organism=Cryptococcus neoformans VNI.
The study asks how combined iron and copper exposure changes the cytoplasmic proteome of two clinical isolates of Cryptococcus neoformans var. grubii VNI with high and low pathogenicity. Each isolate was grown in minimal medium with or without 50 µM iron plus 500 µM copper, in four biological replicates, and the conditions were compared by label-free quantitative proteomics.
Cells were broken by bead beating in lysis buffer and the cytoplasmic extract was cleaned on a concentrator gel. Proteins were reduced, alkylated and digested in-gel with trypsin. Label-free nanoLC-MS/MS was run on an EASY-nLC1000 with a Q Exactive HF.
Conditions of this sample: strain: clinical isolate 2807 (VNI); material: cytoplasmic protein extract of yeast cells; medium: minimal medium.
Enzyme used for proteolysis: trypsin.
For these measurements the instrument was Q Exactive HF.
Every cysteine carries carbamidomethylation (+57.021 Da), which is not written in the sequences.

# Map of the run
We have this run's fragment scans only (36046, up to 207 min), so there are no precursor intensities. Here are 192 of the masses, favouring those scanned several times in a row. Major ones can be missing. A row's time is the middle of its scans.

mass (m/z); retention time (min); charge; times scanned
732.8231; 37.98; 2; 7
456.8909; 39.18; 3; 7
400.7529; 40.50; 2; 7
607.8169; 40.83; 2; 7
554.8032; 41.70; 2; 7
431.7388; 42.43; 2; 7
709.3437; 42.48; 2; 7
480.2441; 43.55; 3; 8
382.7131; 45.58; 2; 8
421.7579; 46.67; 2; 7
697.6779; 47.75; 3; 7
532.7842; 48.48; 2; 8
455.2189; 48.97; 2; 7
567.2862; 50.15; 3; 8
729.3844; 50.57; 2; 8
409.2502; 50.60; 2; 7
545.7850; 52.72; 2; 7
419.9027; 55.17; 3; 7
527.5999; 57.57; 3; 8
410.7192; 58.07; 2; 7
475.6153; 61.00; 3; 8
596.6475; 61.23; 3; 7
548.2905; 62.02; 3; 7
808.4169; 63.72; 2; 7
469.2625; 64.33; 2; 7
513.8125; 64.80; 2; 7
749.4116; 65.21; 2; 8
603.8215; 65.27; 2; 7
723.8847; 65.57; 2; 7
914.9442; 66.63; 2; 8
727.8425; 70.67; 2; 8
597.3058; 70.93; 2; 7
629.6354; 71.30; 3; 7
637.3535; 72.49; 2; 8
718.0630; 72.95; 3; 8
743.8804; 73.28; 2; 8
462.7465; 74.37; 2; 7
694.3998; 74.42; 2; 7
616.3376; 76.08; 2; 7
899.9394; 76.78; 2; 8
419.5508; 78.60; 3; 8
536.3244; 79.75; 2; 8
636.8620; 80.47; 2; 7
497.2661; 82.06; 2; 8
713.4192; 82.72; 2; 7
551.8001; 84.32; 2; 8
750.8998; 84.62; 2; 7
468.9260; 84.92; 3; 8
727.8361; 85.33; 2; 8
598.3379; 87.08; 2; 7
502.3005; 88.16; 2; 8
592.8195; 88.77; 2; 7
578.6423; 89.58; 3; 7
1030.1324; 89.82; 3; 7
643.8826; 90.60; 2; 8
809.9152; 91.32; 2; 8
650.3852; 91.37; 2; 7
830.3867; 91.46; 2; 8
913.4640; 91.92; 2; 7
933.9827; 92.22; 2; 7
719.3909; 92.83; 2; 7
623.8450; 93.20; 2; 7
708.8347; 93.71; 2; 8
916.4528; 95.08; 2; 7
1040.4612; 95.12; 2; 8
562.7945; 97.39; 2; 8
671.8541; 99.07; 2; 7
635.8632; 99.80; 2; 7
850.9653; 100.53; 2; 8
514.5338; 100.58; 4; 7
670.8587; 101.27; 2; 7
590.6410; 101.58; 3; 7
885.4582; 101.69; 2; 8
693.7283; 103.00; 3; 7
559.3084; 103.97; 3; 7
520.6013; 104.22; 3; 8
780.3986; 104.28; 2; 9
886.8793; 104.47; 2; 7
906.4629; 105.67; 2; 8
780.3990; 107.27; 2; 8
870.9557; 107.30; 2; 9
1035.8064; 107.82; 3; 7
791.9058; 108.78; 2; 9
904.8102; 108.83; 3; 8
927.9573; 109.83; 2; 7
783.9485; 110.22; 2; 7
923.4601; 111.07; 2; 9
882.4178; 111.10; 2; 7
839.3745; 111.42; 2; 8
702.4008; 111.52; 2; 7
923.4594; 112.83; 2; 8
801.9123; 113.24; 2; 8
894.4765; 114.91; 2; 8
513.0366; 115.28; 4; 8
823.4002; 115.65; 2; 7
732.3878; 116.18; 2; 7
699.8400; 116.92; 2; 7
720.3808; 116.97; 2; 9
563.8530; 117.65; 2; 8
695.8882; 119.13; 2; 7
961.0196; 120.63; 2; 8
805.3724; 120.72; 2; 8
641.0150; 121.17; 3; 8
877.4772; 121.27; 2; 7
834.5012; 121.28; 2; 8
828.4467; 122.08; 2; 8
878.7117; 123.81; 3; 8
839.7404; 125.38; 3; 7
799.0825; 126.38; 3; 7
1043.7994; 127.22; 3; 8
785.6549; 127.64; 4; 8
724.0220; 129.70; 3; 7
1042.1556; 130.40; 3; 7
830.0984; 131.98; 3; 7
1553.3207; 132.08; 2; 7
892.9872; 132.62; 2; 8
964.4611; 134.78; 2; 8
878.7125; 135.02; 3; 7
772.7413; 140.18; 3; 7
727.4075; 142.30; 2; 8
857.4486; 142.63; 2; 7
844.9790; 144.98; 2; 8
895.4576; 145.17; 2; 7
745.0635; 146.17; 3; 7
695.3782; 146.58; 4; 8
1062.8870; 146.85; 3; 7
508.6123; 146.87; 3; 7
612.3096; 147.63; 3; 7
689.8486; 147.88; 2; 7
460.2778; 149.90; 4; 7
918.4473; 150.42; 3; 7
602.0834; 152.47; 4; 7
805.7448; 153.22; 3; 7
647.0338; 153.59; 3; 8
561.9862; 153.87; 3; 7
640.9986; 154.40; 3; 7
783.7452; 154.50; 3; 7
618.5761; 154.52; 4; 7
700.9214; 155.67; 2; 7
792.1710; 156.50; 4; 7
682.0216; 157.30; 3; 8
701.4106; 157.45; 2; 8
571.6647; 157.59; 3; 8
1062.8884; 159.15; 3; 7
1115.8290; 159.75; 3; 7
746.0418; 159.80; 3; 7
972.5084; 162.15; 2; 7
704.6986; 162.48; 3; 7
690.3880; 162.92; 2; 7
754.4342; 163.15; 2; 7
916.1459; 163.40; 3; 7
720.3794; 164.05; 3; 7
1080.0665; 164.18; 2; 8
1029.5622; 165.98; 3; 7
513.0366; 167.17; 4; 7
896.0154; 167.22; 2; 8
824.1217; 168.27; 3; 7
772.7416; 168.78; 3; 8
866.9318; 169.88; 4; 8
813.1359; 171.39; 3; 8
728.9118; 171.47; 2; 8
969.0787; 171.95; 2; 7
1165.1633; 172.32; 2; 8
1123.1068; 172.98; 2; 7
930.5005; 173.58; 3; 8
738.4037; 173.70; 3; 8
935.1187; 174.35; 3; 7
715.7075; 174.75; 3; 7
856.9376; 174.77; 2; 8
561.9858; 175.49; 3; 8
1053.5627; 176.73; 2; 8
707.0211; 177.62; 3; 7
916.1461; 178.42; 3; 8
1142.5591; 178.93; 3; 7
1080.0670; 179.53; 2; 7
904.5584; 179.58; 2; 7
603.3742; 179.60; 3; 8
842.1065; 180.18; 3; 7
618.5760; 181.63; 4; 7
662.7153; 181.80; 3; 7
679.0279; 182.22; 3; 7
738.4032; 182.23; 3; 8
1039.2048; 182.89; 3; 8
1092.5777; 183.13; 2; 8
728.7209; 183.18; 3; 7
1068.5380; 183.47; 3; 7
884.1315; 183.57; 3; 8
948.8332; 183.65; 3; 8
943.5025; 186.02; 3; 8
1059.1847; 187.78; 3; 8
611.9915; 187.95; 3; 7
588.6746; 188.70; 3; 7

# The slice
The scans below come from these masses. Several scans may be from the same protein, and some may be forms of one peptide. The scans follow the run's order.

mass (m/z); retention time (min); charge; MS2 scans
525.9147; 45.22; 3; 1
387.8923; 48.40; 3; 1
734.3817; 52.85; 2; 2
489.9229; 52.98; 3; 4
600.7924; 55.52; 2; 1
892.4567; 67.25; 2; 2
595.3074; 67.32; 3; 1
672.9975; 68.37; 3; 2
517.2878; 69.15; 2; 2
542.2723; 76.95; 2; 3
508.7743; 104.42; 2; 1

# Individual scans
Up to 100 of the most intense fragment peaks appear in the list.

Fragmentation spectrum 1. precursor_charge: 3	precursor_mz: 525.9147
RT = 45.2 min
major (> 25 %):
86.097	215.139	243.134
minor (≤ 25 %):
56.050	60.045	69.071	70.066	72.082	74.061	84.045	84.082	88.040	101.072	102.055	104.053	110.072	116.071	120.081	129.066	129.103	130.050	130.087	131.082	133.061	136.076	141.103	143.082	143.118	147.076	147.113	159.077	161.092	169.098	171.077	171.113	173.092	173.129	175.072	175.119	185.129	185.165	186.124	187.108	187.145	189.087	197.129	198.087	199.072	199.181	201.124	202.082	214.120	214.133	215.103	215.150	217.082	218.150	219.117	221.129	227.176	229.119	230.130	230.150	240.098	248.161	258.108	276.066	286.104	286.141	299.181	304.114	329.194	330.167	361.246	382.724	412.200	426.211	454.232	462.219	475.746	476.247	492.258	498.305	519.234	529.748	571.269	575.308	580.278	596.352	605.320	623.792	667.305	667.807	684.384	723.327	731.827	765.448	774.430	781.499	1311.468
Putative peptide: IESSTGSDDWHITK
Confidence in the match: confident, 99%
Lower-ranked matches: n/a
Identified fragments: y1 at 147.113, y1++ at 74.061, y2 at 248.161, y3 at 361.246, y4 at 498.305, y5 at 684.384, y9++ at 529.748, y10++ at 580.278, y11++ at 623.792, y12++ at 667.305, y13++ at 731.827, b2 at 243.134, b3 at 330.167, y1-H2O at 129.103, y1-NH3 at 130.087, y2-H2O at 230.150, y2-NH3++ at 116.071, y10-H2O++ at 571.269, a2 at 215.139, internal-TG-CO at 131.082, internal-SS-CO at 147.076, internal-TG at 159.077, internal-ST-CO at 161.092, internal-ST-H2O at 171.077, internal-SS at 175.072, internal-ST at 189.087, internal-ES-H2O at 199.072, internal-ES at 217.082, internal-ESS-H2O at 286.104, internal-ESS at 304.114, imm(S) at 60.045, imm(E-H2O) at 84.045, imm(K-NH3) at 84.082, imm(L/I) at 86.097, imm(D) at 88.040, imm(E) at 102.055, imm(H) at 110.072, y12++ isotope at 667.807

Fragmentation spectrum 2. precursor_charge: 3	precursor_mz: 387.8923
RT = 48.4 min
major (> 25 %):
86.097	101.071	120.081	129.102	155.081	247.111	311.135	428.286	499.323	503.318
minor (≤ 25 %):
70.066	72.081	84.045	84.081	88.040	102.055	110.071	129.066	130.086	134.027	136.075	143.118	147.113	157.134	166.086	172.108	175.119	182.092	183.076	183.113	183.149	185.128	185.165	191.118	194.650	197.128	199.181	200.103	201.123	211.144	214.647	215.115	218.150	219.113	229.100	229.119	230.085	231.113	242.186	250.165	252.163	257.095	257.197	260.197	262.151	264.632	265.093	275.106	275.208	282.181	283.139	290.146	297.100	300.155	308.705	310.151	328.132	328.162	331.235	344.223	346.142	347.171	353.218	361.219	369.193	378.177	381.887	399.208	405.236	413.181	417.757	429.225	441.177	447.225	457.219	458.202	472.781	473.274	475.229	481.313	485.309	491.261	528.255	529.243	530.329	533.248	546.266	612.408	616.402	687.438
Putative peptide: QAQFALDIKK
Confidence in the match: confident, 99%
Lower-ranked matches: n/a
Identified fragments: y1 at 147.113, y2 at 275.208, y3++ at 194.650, y4 at 503.318, y4++ at 252.163, y5 at 616.402, y5++ at 308.705, y6 at 687.438, y6++ at 344.223, y7++ at 417.757, b2 at 200.103, b3 at 328.162, b4 at 475.229, b5 at 546.266, y1-H2O at 129.102, y1-NH3 at 130.086, y2-H2O at 257.197, y4-H2O at 485.309, y8-H2O++ at 472.781, y8-NH3++ at 473.274, b2-H2O at 182.092, b2-NH3 at 183.076, b3-H2O at 310.151, b3-NH3 at 311.135, b4-H2O at 457.219, b4-NH3 at 458.202, b5-H2O at 528.255, b5-NH3 at 529.243, a1 at 101.071, a2 at 172.108, prec-H2O+++ at 381.887, internal-AL-CO at 157.134, internal-AL at 185.128, internal-FA-CO at 191.118, internal-LD-CO at 201.123, internal-FA at 219.113, internal-LD at 229.119, internal-IK at 242.186, internal-ALD at 300.155, internal-AQF at 347.171, internal-FALD at 447.225, imm(Q-NH3) at 84.045, imm(K-NH3) at 84.081, imm(L/I) at 86.097, imm(D) at 88.040, imm(F) at 120.081

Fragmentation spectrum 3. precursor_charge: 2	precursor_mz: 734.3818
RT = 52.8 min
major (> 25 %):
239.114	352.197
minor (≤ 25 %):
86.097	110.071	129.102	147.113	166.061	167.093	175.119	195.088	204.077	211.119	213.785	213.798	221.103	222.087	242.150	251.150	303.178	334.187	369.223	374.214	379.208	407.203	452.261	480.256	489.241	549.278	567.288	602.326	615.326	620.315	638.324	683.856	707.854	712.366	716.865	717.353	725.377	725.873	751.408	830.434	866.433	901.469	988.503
Putative peptide: THLQSALDLDAQR
Confidence in the match: confident, 99%
Lower-ranked matches: n/a
Identified fragments: y1 at 175.119, y2 at 303.178, y3 at 374.214, y4 at 489.241, y5 at 602.326, y6 at 717.353, y7 at 830.434, y8 at 901.469, y9 at 988.503, y11++ at 615.326, y12++ at 683.856, b2 at 239.114, b3 at 352.197, b4 at 480.256, b5 at 567.288, b6 at 638.324, b7 at 751.408, b8 at 866.433, b2-H2O at 221.103, b3-H2O at 334.187, b5-H2O at 549.278, b6-H2O at 620.315, a2 at 211.119, a4 at 452.261, prec-H2O++ at 725.377, prec-NH3++ at 725.873, internal-LQ at 242.150, internal-HL at 251.150, internal-HLQ at 379.208, imm(L/I) at 86.097, imm(H) at 110.071

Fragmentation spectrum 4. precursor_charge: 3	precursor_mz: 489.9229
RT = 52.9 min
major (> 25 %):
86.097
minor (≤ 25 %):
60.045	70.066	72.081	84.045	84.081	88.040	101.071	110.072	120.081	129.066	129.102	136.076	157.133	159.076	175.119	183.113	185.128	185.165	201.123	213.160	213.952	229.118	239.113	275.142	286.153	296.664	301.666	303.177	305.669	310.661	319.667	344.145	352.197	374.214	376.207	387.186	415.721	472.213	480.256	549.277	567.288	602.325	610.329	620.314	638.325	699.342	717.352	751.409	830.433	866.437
The same neutral mass as scan 3, at another charge and at about the same time. Recurring here: scan 3's b7, b8, y1, y2, y3, y5, y6 and y7.
Putative peptide: THLQSALDLDAQR
Confidence in the match: confident, 99%
Lower-ranked matches: n/a
Identified fragments: y1 at 175.119, y2 at 303.177, y3 at 374.214, y5 at 602.325, y5++ at 301.666, y6 at 717.352, y7 at 830.433, y7++ at 415.721, b2 at 239.113, b3 at 352.197, b4 at 480.256, b5 at 567.288, b6 at 638.325, b6++ at 319.667, b7 at 751.409, b7++ at 376.207, b8 at 866.437, y2-NH3 at 286.153, y4-NH3 at 472.213, y6-H2O at 699.342, b5-H2O at 549.277, b5-H2O++ at 275.142, b6-H2O at 620.314, b6-H2O++ at 310.661, a6 at 610.329, internal-AL-CO at 157.133, internal-SA at 159.076, internal-AL at 185.128, internal-LD-CO at 201.123, internal-LD at 229.118, internal-DLD at 344.145, internal-SALD at 387.186, imm(S) at 60.045, imm(Q-NH3) at 84.045, imm(L/I) at 86.097, imm(D) at 88.040, imm(Q) at 101.071, imm(H) at 110.072

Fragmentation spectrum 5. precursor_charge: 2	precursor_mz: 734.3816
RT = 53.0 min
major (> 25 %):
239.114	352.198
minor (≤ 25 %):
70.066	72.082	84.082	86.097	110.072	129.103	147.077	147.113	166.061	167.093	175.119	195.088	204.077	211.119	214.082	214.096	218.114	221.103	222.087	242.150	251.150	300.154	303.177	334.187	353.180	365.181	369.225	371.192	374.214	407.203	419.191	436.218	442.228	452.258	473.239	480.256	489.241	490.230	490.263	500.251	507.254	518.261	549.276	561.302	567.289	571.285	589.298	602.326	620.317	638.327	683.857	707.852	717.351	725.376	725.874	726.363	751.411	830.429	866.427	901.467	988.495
The same precursor as scan 3 and at about the same time. Recurring here: that scan's y2, y3, y4, y5, y6, y7, y8 and y12++.
Putative peptide: THLQSALDLDAQR
Confidence in the match: confident, 99%
Lower-ranked matches: n/a
Identified fragments: y1 at 175.119, y2 at 303.177, y3 at 374.214, y4 at 489.241, y5 at 602.326, y6 at 717.351, y7 at 830.429, y8 at 901.467, y12++ at 683.857, b2 at 239.114, b3 at 352.198, b4 at 480.256, b5 at 567.289, b6 at 638.327, b7 at 751.411, b9++ at 490.263, b2-H2O at 221.103, b3-H2O at 334.187, b5-H2O at 549.276, b6-H2O at 620.317, a2 at 211.119, a4 at 452.258, prec-H2O++ at 725.376, prec-NH3++ at 725.874, internal-LQ at 242.150, internal-HL at 251.150, internal-ALD at 300.154, imm(L/I) at 86.097, imm(H) at 110.072

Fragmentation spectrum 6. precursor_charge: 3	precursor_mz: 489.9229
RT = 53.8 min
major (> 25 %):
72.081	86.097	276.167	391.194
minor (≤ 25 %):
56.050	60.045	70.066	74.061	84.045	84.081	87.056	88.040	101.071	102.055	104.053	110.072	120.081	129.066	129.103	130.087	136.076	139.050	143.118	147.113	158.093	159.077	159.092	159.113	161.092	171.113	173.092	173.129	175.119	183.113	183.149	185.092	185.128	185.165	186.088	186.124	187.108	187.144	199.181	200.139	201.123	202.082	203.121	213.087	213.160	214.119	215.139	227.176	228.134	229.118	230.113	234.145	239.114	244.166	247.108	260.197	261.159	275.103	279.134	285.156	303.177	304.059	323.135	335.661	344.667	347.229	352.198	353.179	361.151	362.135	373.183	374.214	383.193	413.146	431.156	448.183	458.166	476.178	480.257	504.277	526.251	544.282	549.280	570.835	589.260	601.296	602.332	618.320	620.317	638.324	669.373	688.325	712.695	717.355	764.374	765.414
Same precursor as scan 4. Shared peaks include scan 4's b3, b4, b6, y1, y2, y3, y5 and y6.
Putative peptide: THLQSALDLDAQR
Confidence in the match: confident, 99%
Lower-ranked matches: n/a
Identified fragments: y1 at 175.119, y2 at 303.177, y3 at 374.214, y5 at 602.332, y6 at 717.355, b2 at 239.114, b3 at 352.198, b4 at 480.257, b6 at 638.324, y1-NH3 at 158.093, b5-H2O at 549.280, b6-H2O at 620.317, a1 at 74.061, imm(S) at 60.045, imm(Q-NH3) at 84.045, imm(L/I) at 86.097, imm(D) at 88.040, imm(Q) at 101.071, imm(H) at 110.072

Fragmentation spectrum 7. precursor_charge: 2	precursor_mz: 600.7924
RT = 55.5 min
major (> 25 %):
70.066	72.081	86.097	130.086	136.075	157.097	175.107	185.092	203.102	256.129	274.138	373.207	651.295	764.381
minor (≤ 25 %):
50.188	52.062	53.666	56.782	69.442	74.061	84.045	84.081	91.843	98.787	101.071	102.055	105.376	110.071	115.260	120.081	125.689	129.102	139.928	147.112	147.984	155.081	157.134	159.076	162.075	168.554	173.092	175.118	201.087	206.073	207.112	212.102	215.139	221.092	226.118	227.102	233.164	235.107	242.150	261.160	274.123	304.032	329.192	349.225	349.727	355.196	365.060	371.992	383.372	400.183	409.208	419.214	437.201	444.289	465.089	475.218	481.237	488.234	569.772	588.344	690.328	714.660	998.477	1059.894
Putative peptide: TTAYLYDPEK
Confidence in the match: confident, 99%
Lower-ranked matches: n/a
Identified fragments: y1 at 147.112, y3 at 373.207, y4 at 488.234, y5 at 651.295, y6 at 764.381, y8 at 998.477, b2 at 203.102, b3 at 274.138, b4 at 437.201, y1-H2O at 129.102, y1-NH3 at 130.086, y3-H2O at 355.196, b2-H2O at 185.092, b3-H2O at 256.129, a1 at 74.061, a2 at 175.107, a4 at 409.208, internal-TA-H2O at 155.081, internal-TA at 173.092, internal-AY-CO at 207.112, internal-PE at 227.102, internal-AY at 235.107, imm(P) at 70.066, imm(E-H2O) at 84.045, imm(K-NH3) at 84.081, imm(L/I) at 86.097, imm(E) at 102.055, imm(Y) at 136.075

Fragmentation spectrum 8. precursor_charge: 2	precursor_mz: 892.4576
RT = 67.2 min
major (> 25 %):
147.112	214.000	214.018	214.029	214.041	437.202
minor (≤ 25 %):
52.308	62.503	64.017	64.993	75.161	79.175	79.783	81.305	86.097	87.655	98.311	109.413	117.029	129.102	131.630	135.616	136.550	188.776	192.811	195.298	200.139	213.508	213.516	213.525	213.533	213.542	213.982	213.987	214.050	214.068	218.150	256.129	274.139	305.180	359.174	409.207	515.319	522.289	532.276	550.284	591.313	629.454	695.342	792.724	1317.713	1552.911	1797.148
Relative to scan 7, the neutral mass is about 583.33 Da heavier. Shared peaks include that scan's b3, b4 and y1.
Putative peptide: TTAYLYDPEKSPLSAK
Confidence in the match: fairly confident, 90%
Lower-ranked matches: n/a
Identified fragments: y1 at 147.112, y2 at 218.150, y3 at 305.180, y5 at 515.319, b3 at 274.139, b4 at 437.202, b5 at 550.284, y1-H2O at 129.102, y2-H2O at 200.139, b3-H2O at 256.129, b5-H2O at 532.276, b6-H2O at 695.342, a4 at 409.207, a5 at 522.289, imm(L/I) at 86.097

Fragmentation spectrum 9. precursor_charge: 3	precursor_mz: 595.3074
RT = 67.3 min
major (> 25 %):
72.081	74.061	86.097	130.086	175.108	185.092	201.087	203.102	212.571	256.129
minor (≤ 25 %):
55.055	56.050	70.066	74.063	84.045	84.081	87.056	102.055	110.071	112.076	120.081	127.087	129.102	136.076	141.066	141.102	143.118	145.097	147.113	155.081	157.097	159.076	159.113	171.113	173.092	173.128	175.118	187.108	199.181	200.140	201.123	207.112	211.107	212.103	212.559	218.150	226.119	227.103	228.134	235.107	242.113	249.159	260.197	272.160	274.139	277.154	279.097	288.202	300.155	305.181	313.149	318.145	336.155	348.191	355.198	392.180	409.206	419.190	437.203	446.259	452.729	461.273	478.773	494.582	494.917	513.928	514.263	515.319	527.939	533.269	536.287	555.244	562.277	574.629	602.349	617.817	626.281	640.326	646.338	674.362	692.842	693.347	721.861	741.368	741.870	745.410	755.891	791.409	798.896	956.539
Same neutral mass as scan 8, at another charge and at about the same time. Shared peaks include scan 8's b3, b4, y1, y2, y3 and y5.
Putative peptide: TTAYLYDPEKSPLSAK
Confidence in the match: confident, 99%
Lower-ranked matches: n/a
Identified fragments: y1 at 147.113, y1++ at 74.061, y2 at 218.150, y3 at 305.181, y5 at 515.319, y6 at 602.349, y9 at 956.539, y9++ at 478.773, y10++ at 536.287, y11++ at 617.817, y12++ at 674.362, y13++ at 755.891, y14++ at 791.409, y14+++ at 527.939, b2 at 203.102, b3 at 274.139, b4 at 437.203, y1-H2O at 129.102, y1-NH3 at 130.086, y2-H2O at 200.140, y2-NH3 at 201.123, y5-H2O++ at 249.159, b2-H2O at 185.092, b3-H2O at 256.129, b4-H2O at 419.190, a2 at 175.108, a4 at 409.206, internal-SA-H2O at 141.066, internal-TA-CO at 145.097, internal-TA-H2O at 155.081, internal-SA at 159.076, internal-TA at 173.092, internal-AY-CO at 207.112, internal-PE at 227.103, internal-AY at 235.107, internal-LSA at 272.160, internal-YL at 277.154, internal-YD at 279.097, internal-TAY-H2O at 318.145, internal-TAY at 336.155, internal-AYL at 348.191, internal-PEK at 355.198, internal-LYD at 392.180, internal-YLYD at 555.244, imm(P) at 70.066, imm(E-H2O) at 84.045, imm(K-NH3) at 84.081, imm(L/I) at 86.097, imm(E) at 102.055, imm(Y) at 136.076

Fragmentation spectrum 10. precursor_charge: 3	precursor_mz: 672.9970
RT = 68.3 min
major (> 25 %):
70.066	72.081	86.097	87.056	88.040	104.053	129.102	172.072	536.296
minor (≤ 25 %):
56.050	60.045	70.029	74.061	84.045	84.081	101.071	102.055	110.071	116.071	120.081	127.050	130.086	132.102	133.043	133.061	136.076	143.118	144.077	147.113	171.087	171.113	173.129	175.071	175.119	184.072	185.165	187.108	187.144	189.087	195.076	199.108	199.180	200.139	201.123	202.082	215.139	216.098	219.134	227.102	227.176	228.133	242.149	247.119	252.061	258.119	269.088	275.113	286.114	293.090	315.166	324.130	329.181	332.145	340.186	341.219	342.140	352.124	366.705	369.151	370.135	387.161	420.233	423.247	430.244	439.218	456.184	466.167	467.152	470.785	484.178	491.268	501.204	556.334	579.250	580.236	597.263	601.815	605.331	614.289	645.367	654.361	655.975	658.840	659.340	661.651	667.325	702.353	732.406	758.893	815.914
Putative peptide: NGNTNLSNMPEISSKPWK
Confidence in the match: confident, 99%
Lower-ranked matches: n/a
Identified fragments: y1 at 147.113, y1++ at 74.061, y3 at 430.244, y5 at 645.367, y6 at 732.406, y6++ at 366.705, y7++ at 423.247, y9++ at 536.296, y10++ at 601.815, y11++ at 658.840, y12++ at 702.353, y13++ at 758.893, y14++ at 815.914, b2 at 172.072, b3 at 286.114, b4 at 387.161, b5 at 501.204, b6 at 614.289, y1-H2O at 129.102, y1-NH3 at 130.086, b3-NH3 at 269.088, b4-H2O at 369.151, b4-NH3 at 370.135, b5-NH3 at 484.178, b6-NH3 at 597.263, a1 at 87.056, a2 at 144.077, a3 at 258.119, prec-NH3+++ at 667.325, internal-LS-CO at 173.129, internal-SS at 175.071, internal-SN-H2O at 184.072, internal-PE-CO at 199.108, internal-NL-CO at 200.139, internal-LS at 201.123, internal-SN at 202.082, internal-NT at 216.098, internal-PE at 227.102, internal-NL at 228.133, internal-NLS at 315.166, internal-TNL at 329.181, internal-PEI at 340.186, imm(S) at 60.045, imm(P) at 70.066, imm(E-H2O) at 84.045, imm(K-NH3) at 84.081, imm(L/I) at 86.097, imm(E) at 102.055, imm(M) at 104.053, y11++ isotope at 659.340

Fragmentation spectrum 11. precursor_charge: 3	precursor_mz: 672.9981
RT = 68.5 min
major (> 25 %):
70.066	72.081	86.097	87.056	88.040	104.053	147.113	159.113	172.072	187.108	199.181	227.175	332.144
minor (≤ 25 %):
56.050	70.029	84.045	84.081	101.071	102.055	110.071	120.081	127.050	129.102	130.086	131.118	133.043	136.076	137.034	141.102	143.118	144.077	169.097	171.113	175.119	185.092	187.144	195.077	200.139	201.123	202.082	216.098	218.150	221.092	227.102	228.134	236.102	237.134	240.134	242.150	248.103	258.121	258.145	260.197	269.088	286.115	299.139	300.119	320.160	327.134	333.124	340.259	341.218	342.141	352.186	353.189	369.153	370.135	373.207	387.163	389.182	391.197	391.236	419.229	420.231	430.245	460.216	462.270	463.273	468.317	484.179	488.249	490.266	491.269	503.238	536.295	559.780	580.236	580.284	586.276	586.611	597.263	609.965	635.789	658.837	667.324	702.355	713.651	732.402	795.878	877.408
Same precursor as scan 10 and at about the same time. Shared peaks include that scan's b3, b4, y1, y3, y6, y9++, y11++ and y12++.
Putative peptide: NGNTNLSNMPEISSKPWK
Confidence in the match: confident, 99%
Lower-ranked matches: n/a
Identified fragments: y1 at 147.113, y3 at 430.245, y6 at 732.402, y9++ at 536.295, y11++ at 658.837, y12++ at 702.355, b2 at 172.072, b3 at 286.115, b4 at 387.163, y1-H2O at 129.102, y1-NH3 at 130.086, b3-NH3 at 269.088, b4-H2O at 369.153, b4-NH3 at 370.135, b5-NH3 at 484.179, b6-NH3 at 597.263, a1 at 87.056, a2 at 144.077, a3 at 258.121, prec-NH3+++ at 667.324, internal-SNM at 333.124, imm(P) at 70.066, imm(E-H2O) at 84.045, imm(K-NH3) at 84.081, imm(L/I) at 86.097, imm(E) at 102.055, imm(M) at 104.053

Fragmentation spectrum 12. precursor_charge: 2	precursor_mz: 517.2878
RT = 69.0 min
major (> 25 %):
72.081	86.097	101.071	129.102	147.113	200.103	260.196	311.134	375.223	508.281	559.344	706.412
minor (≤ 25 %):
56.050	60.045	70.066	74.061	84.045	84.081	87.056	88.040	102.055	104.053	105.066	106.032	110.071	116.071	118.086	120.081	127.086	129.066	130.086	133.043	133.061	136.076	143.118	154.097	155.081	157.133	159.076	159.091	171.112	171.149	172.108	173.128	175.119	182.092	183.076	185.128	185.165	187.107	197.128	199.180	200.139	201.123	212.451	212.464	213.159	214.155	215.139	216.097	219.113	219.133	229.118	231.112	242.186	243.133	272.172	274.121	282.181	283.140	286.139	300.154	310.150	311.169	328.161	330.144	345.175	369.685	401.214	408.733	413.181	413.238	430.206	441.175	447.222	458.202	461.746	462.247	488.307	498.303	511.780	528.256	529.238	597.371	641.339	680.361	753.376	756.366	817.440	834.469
Compared with scan 2, the neutral mass is about 128.09 Da lighter. Shared peaks include scan 2's b2, b3 and y1. Moved by the same mass: that scan's y4 to 375.223 (y3 here), y5 to 488.307 (y4 here), y6 to 559.344 (y5 here).
Putative peptide: QAQFALDIK
Confidence in the match: confident, 99%
Lower-ranked matches: n/a
Identified fragments: y1 at 147.113, y2 at 260.196, y3 at 375.223, y4 at 488.307, y5 at 559.344, y6 at 706.412, y7 at 834.469, b2 at 200.103, b3 at 328.161, y1-H2O at 129.102, y1-NH3 at 130.086, y2-H2O at 242.186, y7-NH3 at 817.440, y7-H2O++ at 408.733, b2-H2O at 182.092, b2-NH3 at 183.076, b3-H2O at 310.150, b3-NH3 at 311.134, b4-NH3 at 458.202, b5-H2O at 528.256, b5-NH3 at 529.238, b6-H2O at 641.339, b7-H2O at 756.366, a1 at 101.071, a2 at 172.108, prec-H2O++ at 508.281, internal-AL-CO at 157.133, internal-AL at 185.128, internal-LD-CO at 201.123, internal-FA at 219.113, internal-LD at 229.118, internal-ALD at 300.154, internal-ALDI at 413.238, internal-FALD at 447.222, imm(Q-NH3) at 84.045, imm(K-NH3) at 84.081, imm(L/I) at 86.097, imm(D) at 88.040, imm(F) at 120.081

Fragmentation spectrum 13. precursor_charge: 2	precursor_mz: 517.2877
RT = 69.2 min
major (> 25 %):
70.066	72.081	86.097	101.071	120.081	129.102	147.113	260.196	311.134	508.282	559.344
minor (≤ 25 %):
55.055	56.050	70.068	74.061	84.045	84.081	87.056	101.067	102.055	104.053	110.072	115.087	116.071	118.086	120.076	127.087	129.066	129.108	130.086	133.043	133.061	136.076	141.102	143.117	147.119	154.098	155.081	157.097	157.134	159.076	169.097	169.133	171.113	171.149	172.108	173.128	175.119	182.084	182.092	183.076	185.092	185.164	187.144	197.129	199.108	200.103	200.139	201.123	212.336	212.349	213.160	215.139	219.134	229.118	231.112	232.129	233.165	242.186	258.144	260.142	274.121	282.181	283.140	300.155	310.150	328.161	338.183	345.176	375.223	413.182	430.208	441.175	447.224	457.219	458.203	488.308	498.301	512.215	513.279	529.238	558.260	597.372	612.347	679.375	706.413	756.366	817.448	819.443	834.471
The same precursor as scan 12 and at about the same time. Recurring here: scan 12's b3, y1, y2, y3, y4, y5, y6 and y7.
Putative peptide: QAQFALDIK
Confidence in the match: confident, 99%
Lower-ranked matches: n/a
Identified fragments: y1 at 147.113, y2 at 260.196, y3 at 375.223, y4 at 488.308, y5 at 559.344, y6 at 706.413, y7 at 834.471, b2 at 200.103, b3 at 328.161, y1-H2O at 129.102, y1-NH3 at 130.086, y2-H2O at 242.186, y7-NH3 at 817.448, b2-H2O at 182.092, b2-NH3 at 183.076, b3-H2O at 310.150, b3-NH3 at 311.134, b4-H2O at 457.219, b4-NH3 at 458.203, b5-NH3 at 529.238, b7-H2O at 756.366, a1 at 101.071, a2 at 172.108, prec-H2O++ at 508.282, internal-LD-CO at 201.123, internal-LD at 229.118, internal-ALD at 300.155, internal-FALD at 447.224, imm(Q-NH3) at 84.045, imm(K-NH3) at 84.081, imm(L/I) at 86.097, imm(F) at 120.081

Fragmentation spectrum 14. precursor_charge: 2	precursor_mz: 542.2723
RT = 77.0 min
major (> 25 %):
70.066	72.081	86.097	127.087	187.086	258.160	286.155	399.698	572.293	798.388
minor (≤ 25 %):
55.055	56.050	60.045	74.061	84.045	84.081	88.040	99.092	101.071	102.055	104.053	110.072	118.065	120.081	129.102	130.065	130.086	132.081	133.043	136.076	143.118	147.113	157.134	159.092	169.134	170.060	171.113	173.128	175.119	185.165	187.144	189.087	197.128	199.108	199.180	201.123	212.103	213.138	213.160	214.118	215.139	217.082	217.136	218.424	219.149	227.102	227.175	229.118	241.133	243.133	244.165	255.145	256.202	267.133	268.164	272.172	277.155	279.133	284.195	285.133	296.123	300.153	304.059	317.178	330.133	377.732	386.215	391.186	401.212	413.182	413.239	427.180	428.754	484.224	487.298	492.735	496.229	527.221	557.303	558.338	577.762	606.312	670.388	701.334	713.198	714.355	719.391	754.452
Putative peptide: VWPEWNPR
Confidence in the match: confident, 99%
Lower-ranked matches: n/a
Identified fragments: y1 at 175.119, y2 at 272.172, y3 at 386.215, y4 at 572.293, y5 at 701.334, y6 at 798.388, y6++ at 399.698, y7++ at 492.735, b2 at 286.155, y2-NH3 at 255.145, y6-NH3++ at 391.186, y7-NH3++ at 484.224, a2 at 258.160, internal-PE-CO at 199.108, internal-NP at 212.103, internal-PE at 227.102, internal-WPE at 413.182, internal-PEWN at 527.221, imm(P) at 70.066, imm(V) at 72.081, imm(E-H2O) at 84.045, imm(E) at 102.055, imm(W) at 159.092

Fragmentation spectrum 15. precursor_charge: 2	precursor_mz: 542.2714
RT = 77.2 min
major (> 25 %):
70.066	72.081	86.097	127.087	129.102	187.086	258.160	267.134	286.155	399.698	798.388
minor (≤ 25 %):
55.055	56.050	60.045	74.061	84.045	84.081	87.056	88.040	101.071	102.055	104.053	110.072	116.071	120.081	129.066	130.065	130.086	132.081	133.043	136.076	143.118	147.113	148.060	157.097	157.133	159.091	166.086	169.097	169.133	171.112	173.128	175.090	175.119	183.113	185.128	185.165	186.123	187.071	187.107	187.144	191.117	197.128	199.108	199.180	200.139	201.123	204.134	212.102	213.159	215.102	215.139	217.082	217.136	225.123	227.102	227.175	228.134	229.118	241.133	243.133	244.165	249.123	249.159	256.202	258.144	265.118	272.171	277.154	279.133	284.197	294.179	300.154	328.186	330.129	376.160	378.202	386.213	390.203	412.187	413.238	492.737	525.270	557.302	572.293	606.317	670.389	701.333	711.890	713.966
Same precursor as scan 14 and at about the same time. Shared peaks include scan 14's y1, y2, y3, y4, y5, y6, y6++ and y7++.
Putative peptide: VWPEWNPR
Confidence in the match: confident, 99%
Lower-ranked matches: n/a
Identified fragments: y1 at 175.119, y2 at 272.171, y3 at 386.213, y4 at 572.293, y5 at 701.333, y6 at 798.388, y6++ at 399.698, y7++ at 492.737, b2 at 286.155, a2 at 258.160, imm(P) at 70.066, imm(V) at 72.081, imm(E-H2O) at 84.045, imm(N) at 87.056, imm(E) at 102.055, imm(W) at 159.091

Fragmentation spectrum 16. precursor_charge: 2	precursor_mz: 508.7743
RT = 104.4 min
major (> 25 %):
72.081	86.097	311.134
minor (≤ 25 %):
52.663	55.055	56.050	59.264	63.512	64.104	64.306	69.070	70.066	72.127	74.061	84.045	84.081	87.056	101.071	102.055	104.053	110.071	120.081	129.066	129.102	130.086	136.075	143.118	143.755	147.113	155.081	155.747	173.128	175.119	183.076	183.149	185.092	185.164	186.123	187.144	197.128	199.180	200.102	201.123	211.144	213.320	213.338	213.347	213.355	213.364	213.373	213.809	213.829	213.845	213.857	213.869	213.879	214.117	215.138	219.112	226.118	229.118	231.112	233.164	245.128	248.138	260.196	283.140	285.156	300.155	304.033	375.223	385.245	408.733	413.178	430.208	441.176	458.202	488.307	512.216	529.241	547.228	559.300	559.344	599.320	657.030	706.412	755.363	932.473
Relative to scan 13, this peptide measures about 17.03 Da lighter. The peaks in common include scan 13's y1, y2, y3, y4, y5 and y6. Moved by the same mass: that scan's b2 to 183.076, b3 to 311.134.
Putative peptide: (pyro)-QAQFALDIK
Confidence in the match: confident, 99%
Lower-ranked matches: n/a
Identified fragments: y1 at 147.113, y2 at 260.196, y3 at 375.223, y4 at 488.307, y5 at 559.344, y6 at 706.412, b2 at 183.076, b3 at 311.134, b4 at 458.202, b5 at 529.241, y1-H2O at 129.102, y1-NH3 at 130.086, y7-H2O++ at 408.733, b4-NH3 at 441.176, b5-NH3 at 512.216, a1 at 84.045, a2 at 155.081, a3 at 283.140, a4 at 430.208, internal-AQ at 200.102, internal-LD-CO at 201.123, internal-FA at 219.112, internal-LD at 229.118, internal-ALD at 300.155, imm(K-NH3) at 84.081, imm(L/I) at 86.097, imm(Q) at 101.071, imm(F) at 120.081

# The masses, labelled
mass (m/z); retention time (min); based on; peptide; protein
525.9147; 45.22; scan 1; IESSTGSDDWHITK; Aminopeptidase 2 (J9VLP9)
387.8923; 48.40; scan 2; QAQFALDIKK; Aminopeptidase 2 (J9VLP9)
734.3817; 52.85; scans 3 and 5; THLQSALDLDAQR; Aminopeptidase 2 (J9VLP9)
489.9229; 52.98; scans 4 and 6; THLQSALDLDAQR; Aminopeptidase 2 (J9VLP9)
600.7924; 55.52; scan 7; TTAYLYDPEK; Aminopeptidase 2 (J9VLP9)
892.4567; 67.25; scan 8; TTAYLYDPEKSPLSAK; Aminopeptidase 2 (J9VLP9)
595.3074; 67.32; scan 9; TTAYLYDPEKSPLSAK; Aminopeptidase 2 (J9VLP9)
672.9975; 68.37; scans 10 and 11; NGNTNLSNMPEISSKPWK; Aminopeptidase 2 (J9VLP9)
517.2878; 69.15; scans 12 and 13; QAQFALDIK; Aminopeptidase 2 (J9VLP9)
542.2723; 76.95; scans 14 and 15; VWPEWNPR; Aminopeptidase 2 (J9VLP9)
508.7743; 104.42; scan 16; (pyro)-QAQFALDIK; Aminopeptidase 2 (J9VLP9)

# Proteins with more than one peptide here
- Scans 1, 2, 3, 4, 5, 6, 7, 8, 9, 10, 11, 12, 13, 14, 15 and 16: 8 peptides of Aminopeptidase 2 (CNAG_04009, J9VLP9). These scans cover residues 254-271, 317-330, 378-387, 429-444, 491-498 and 504-516 of its 1014 residues.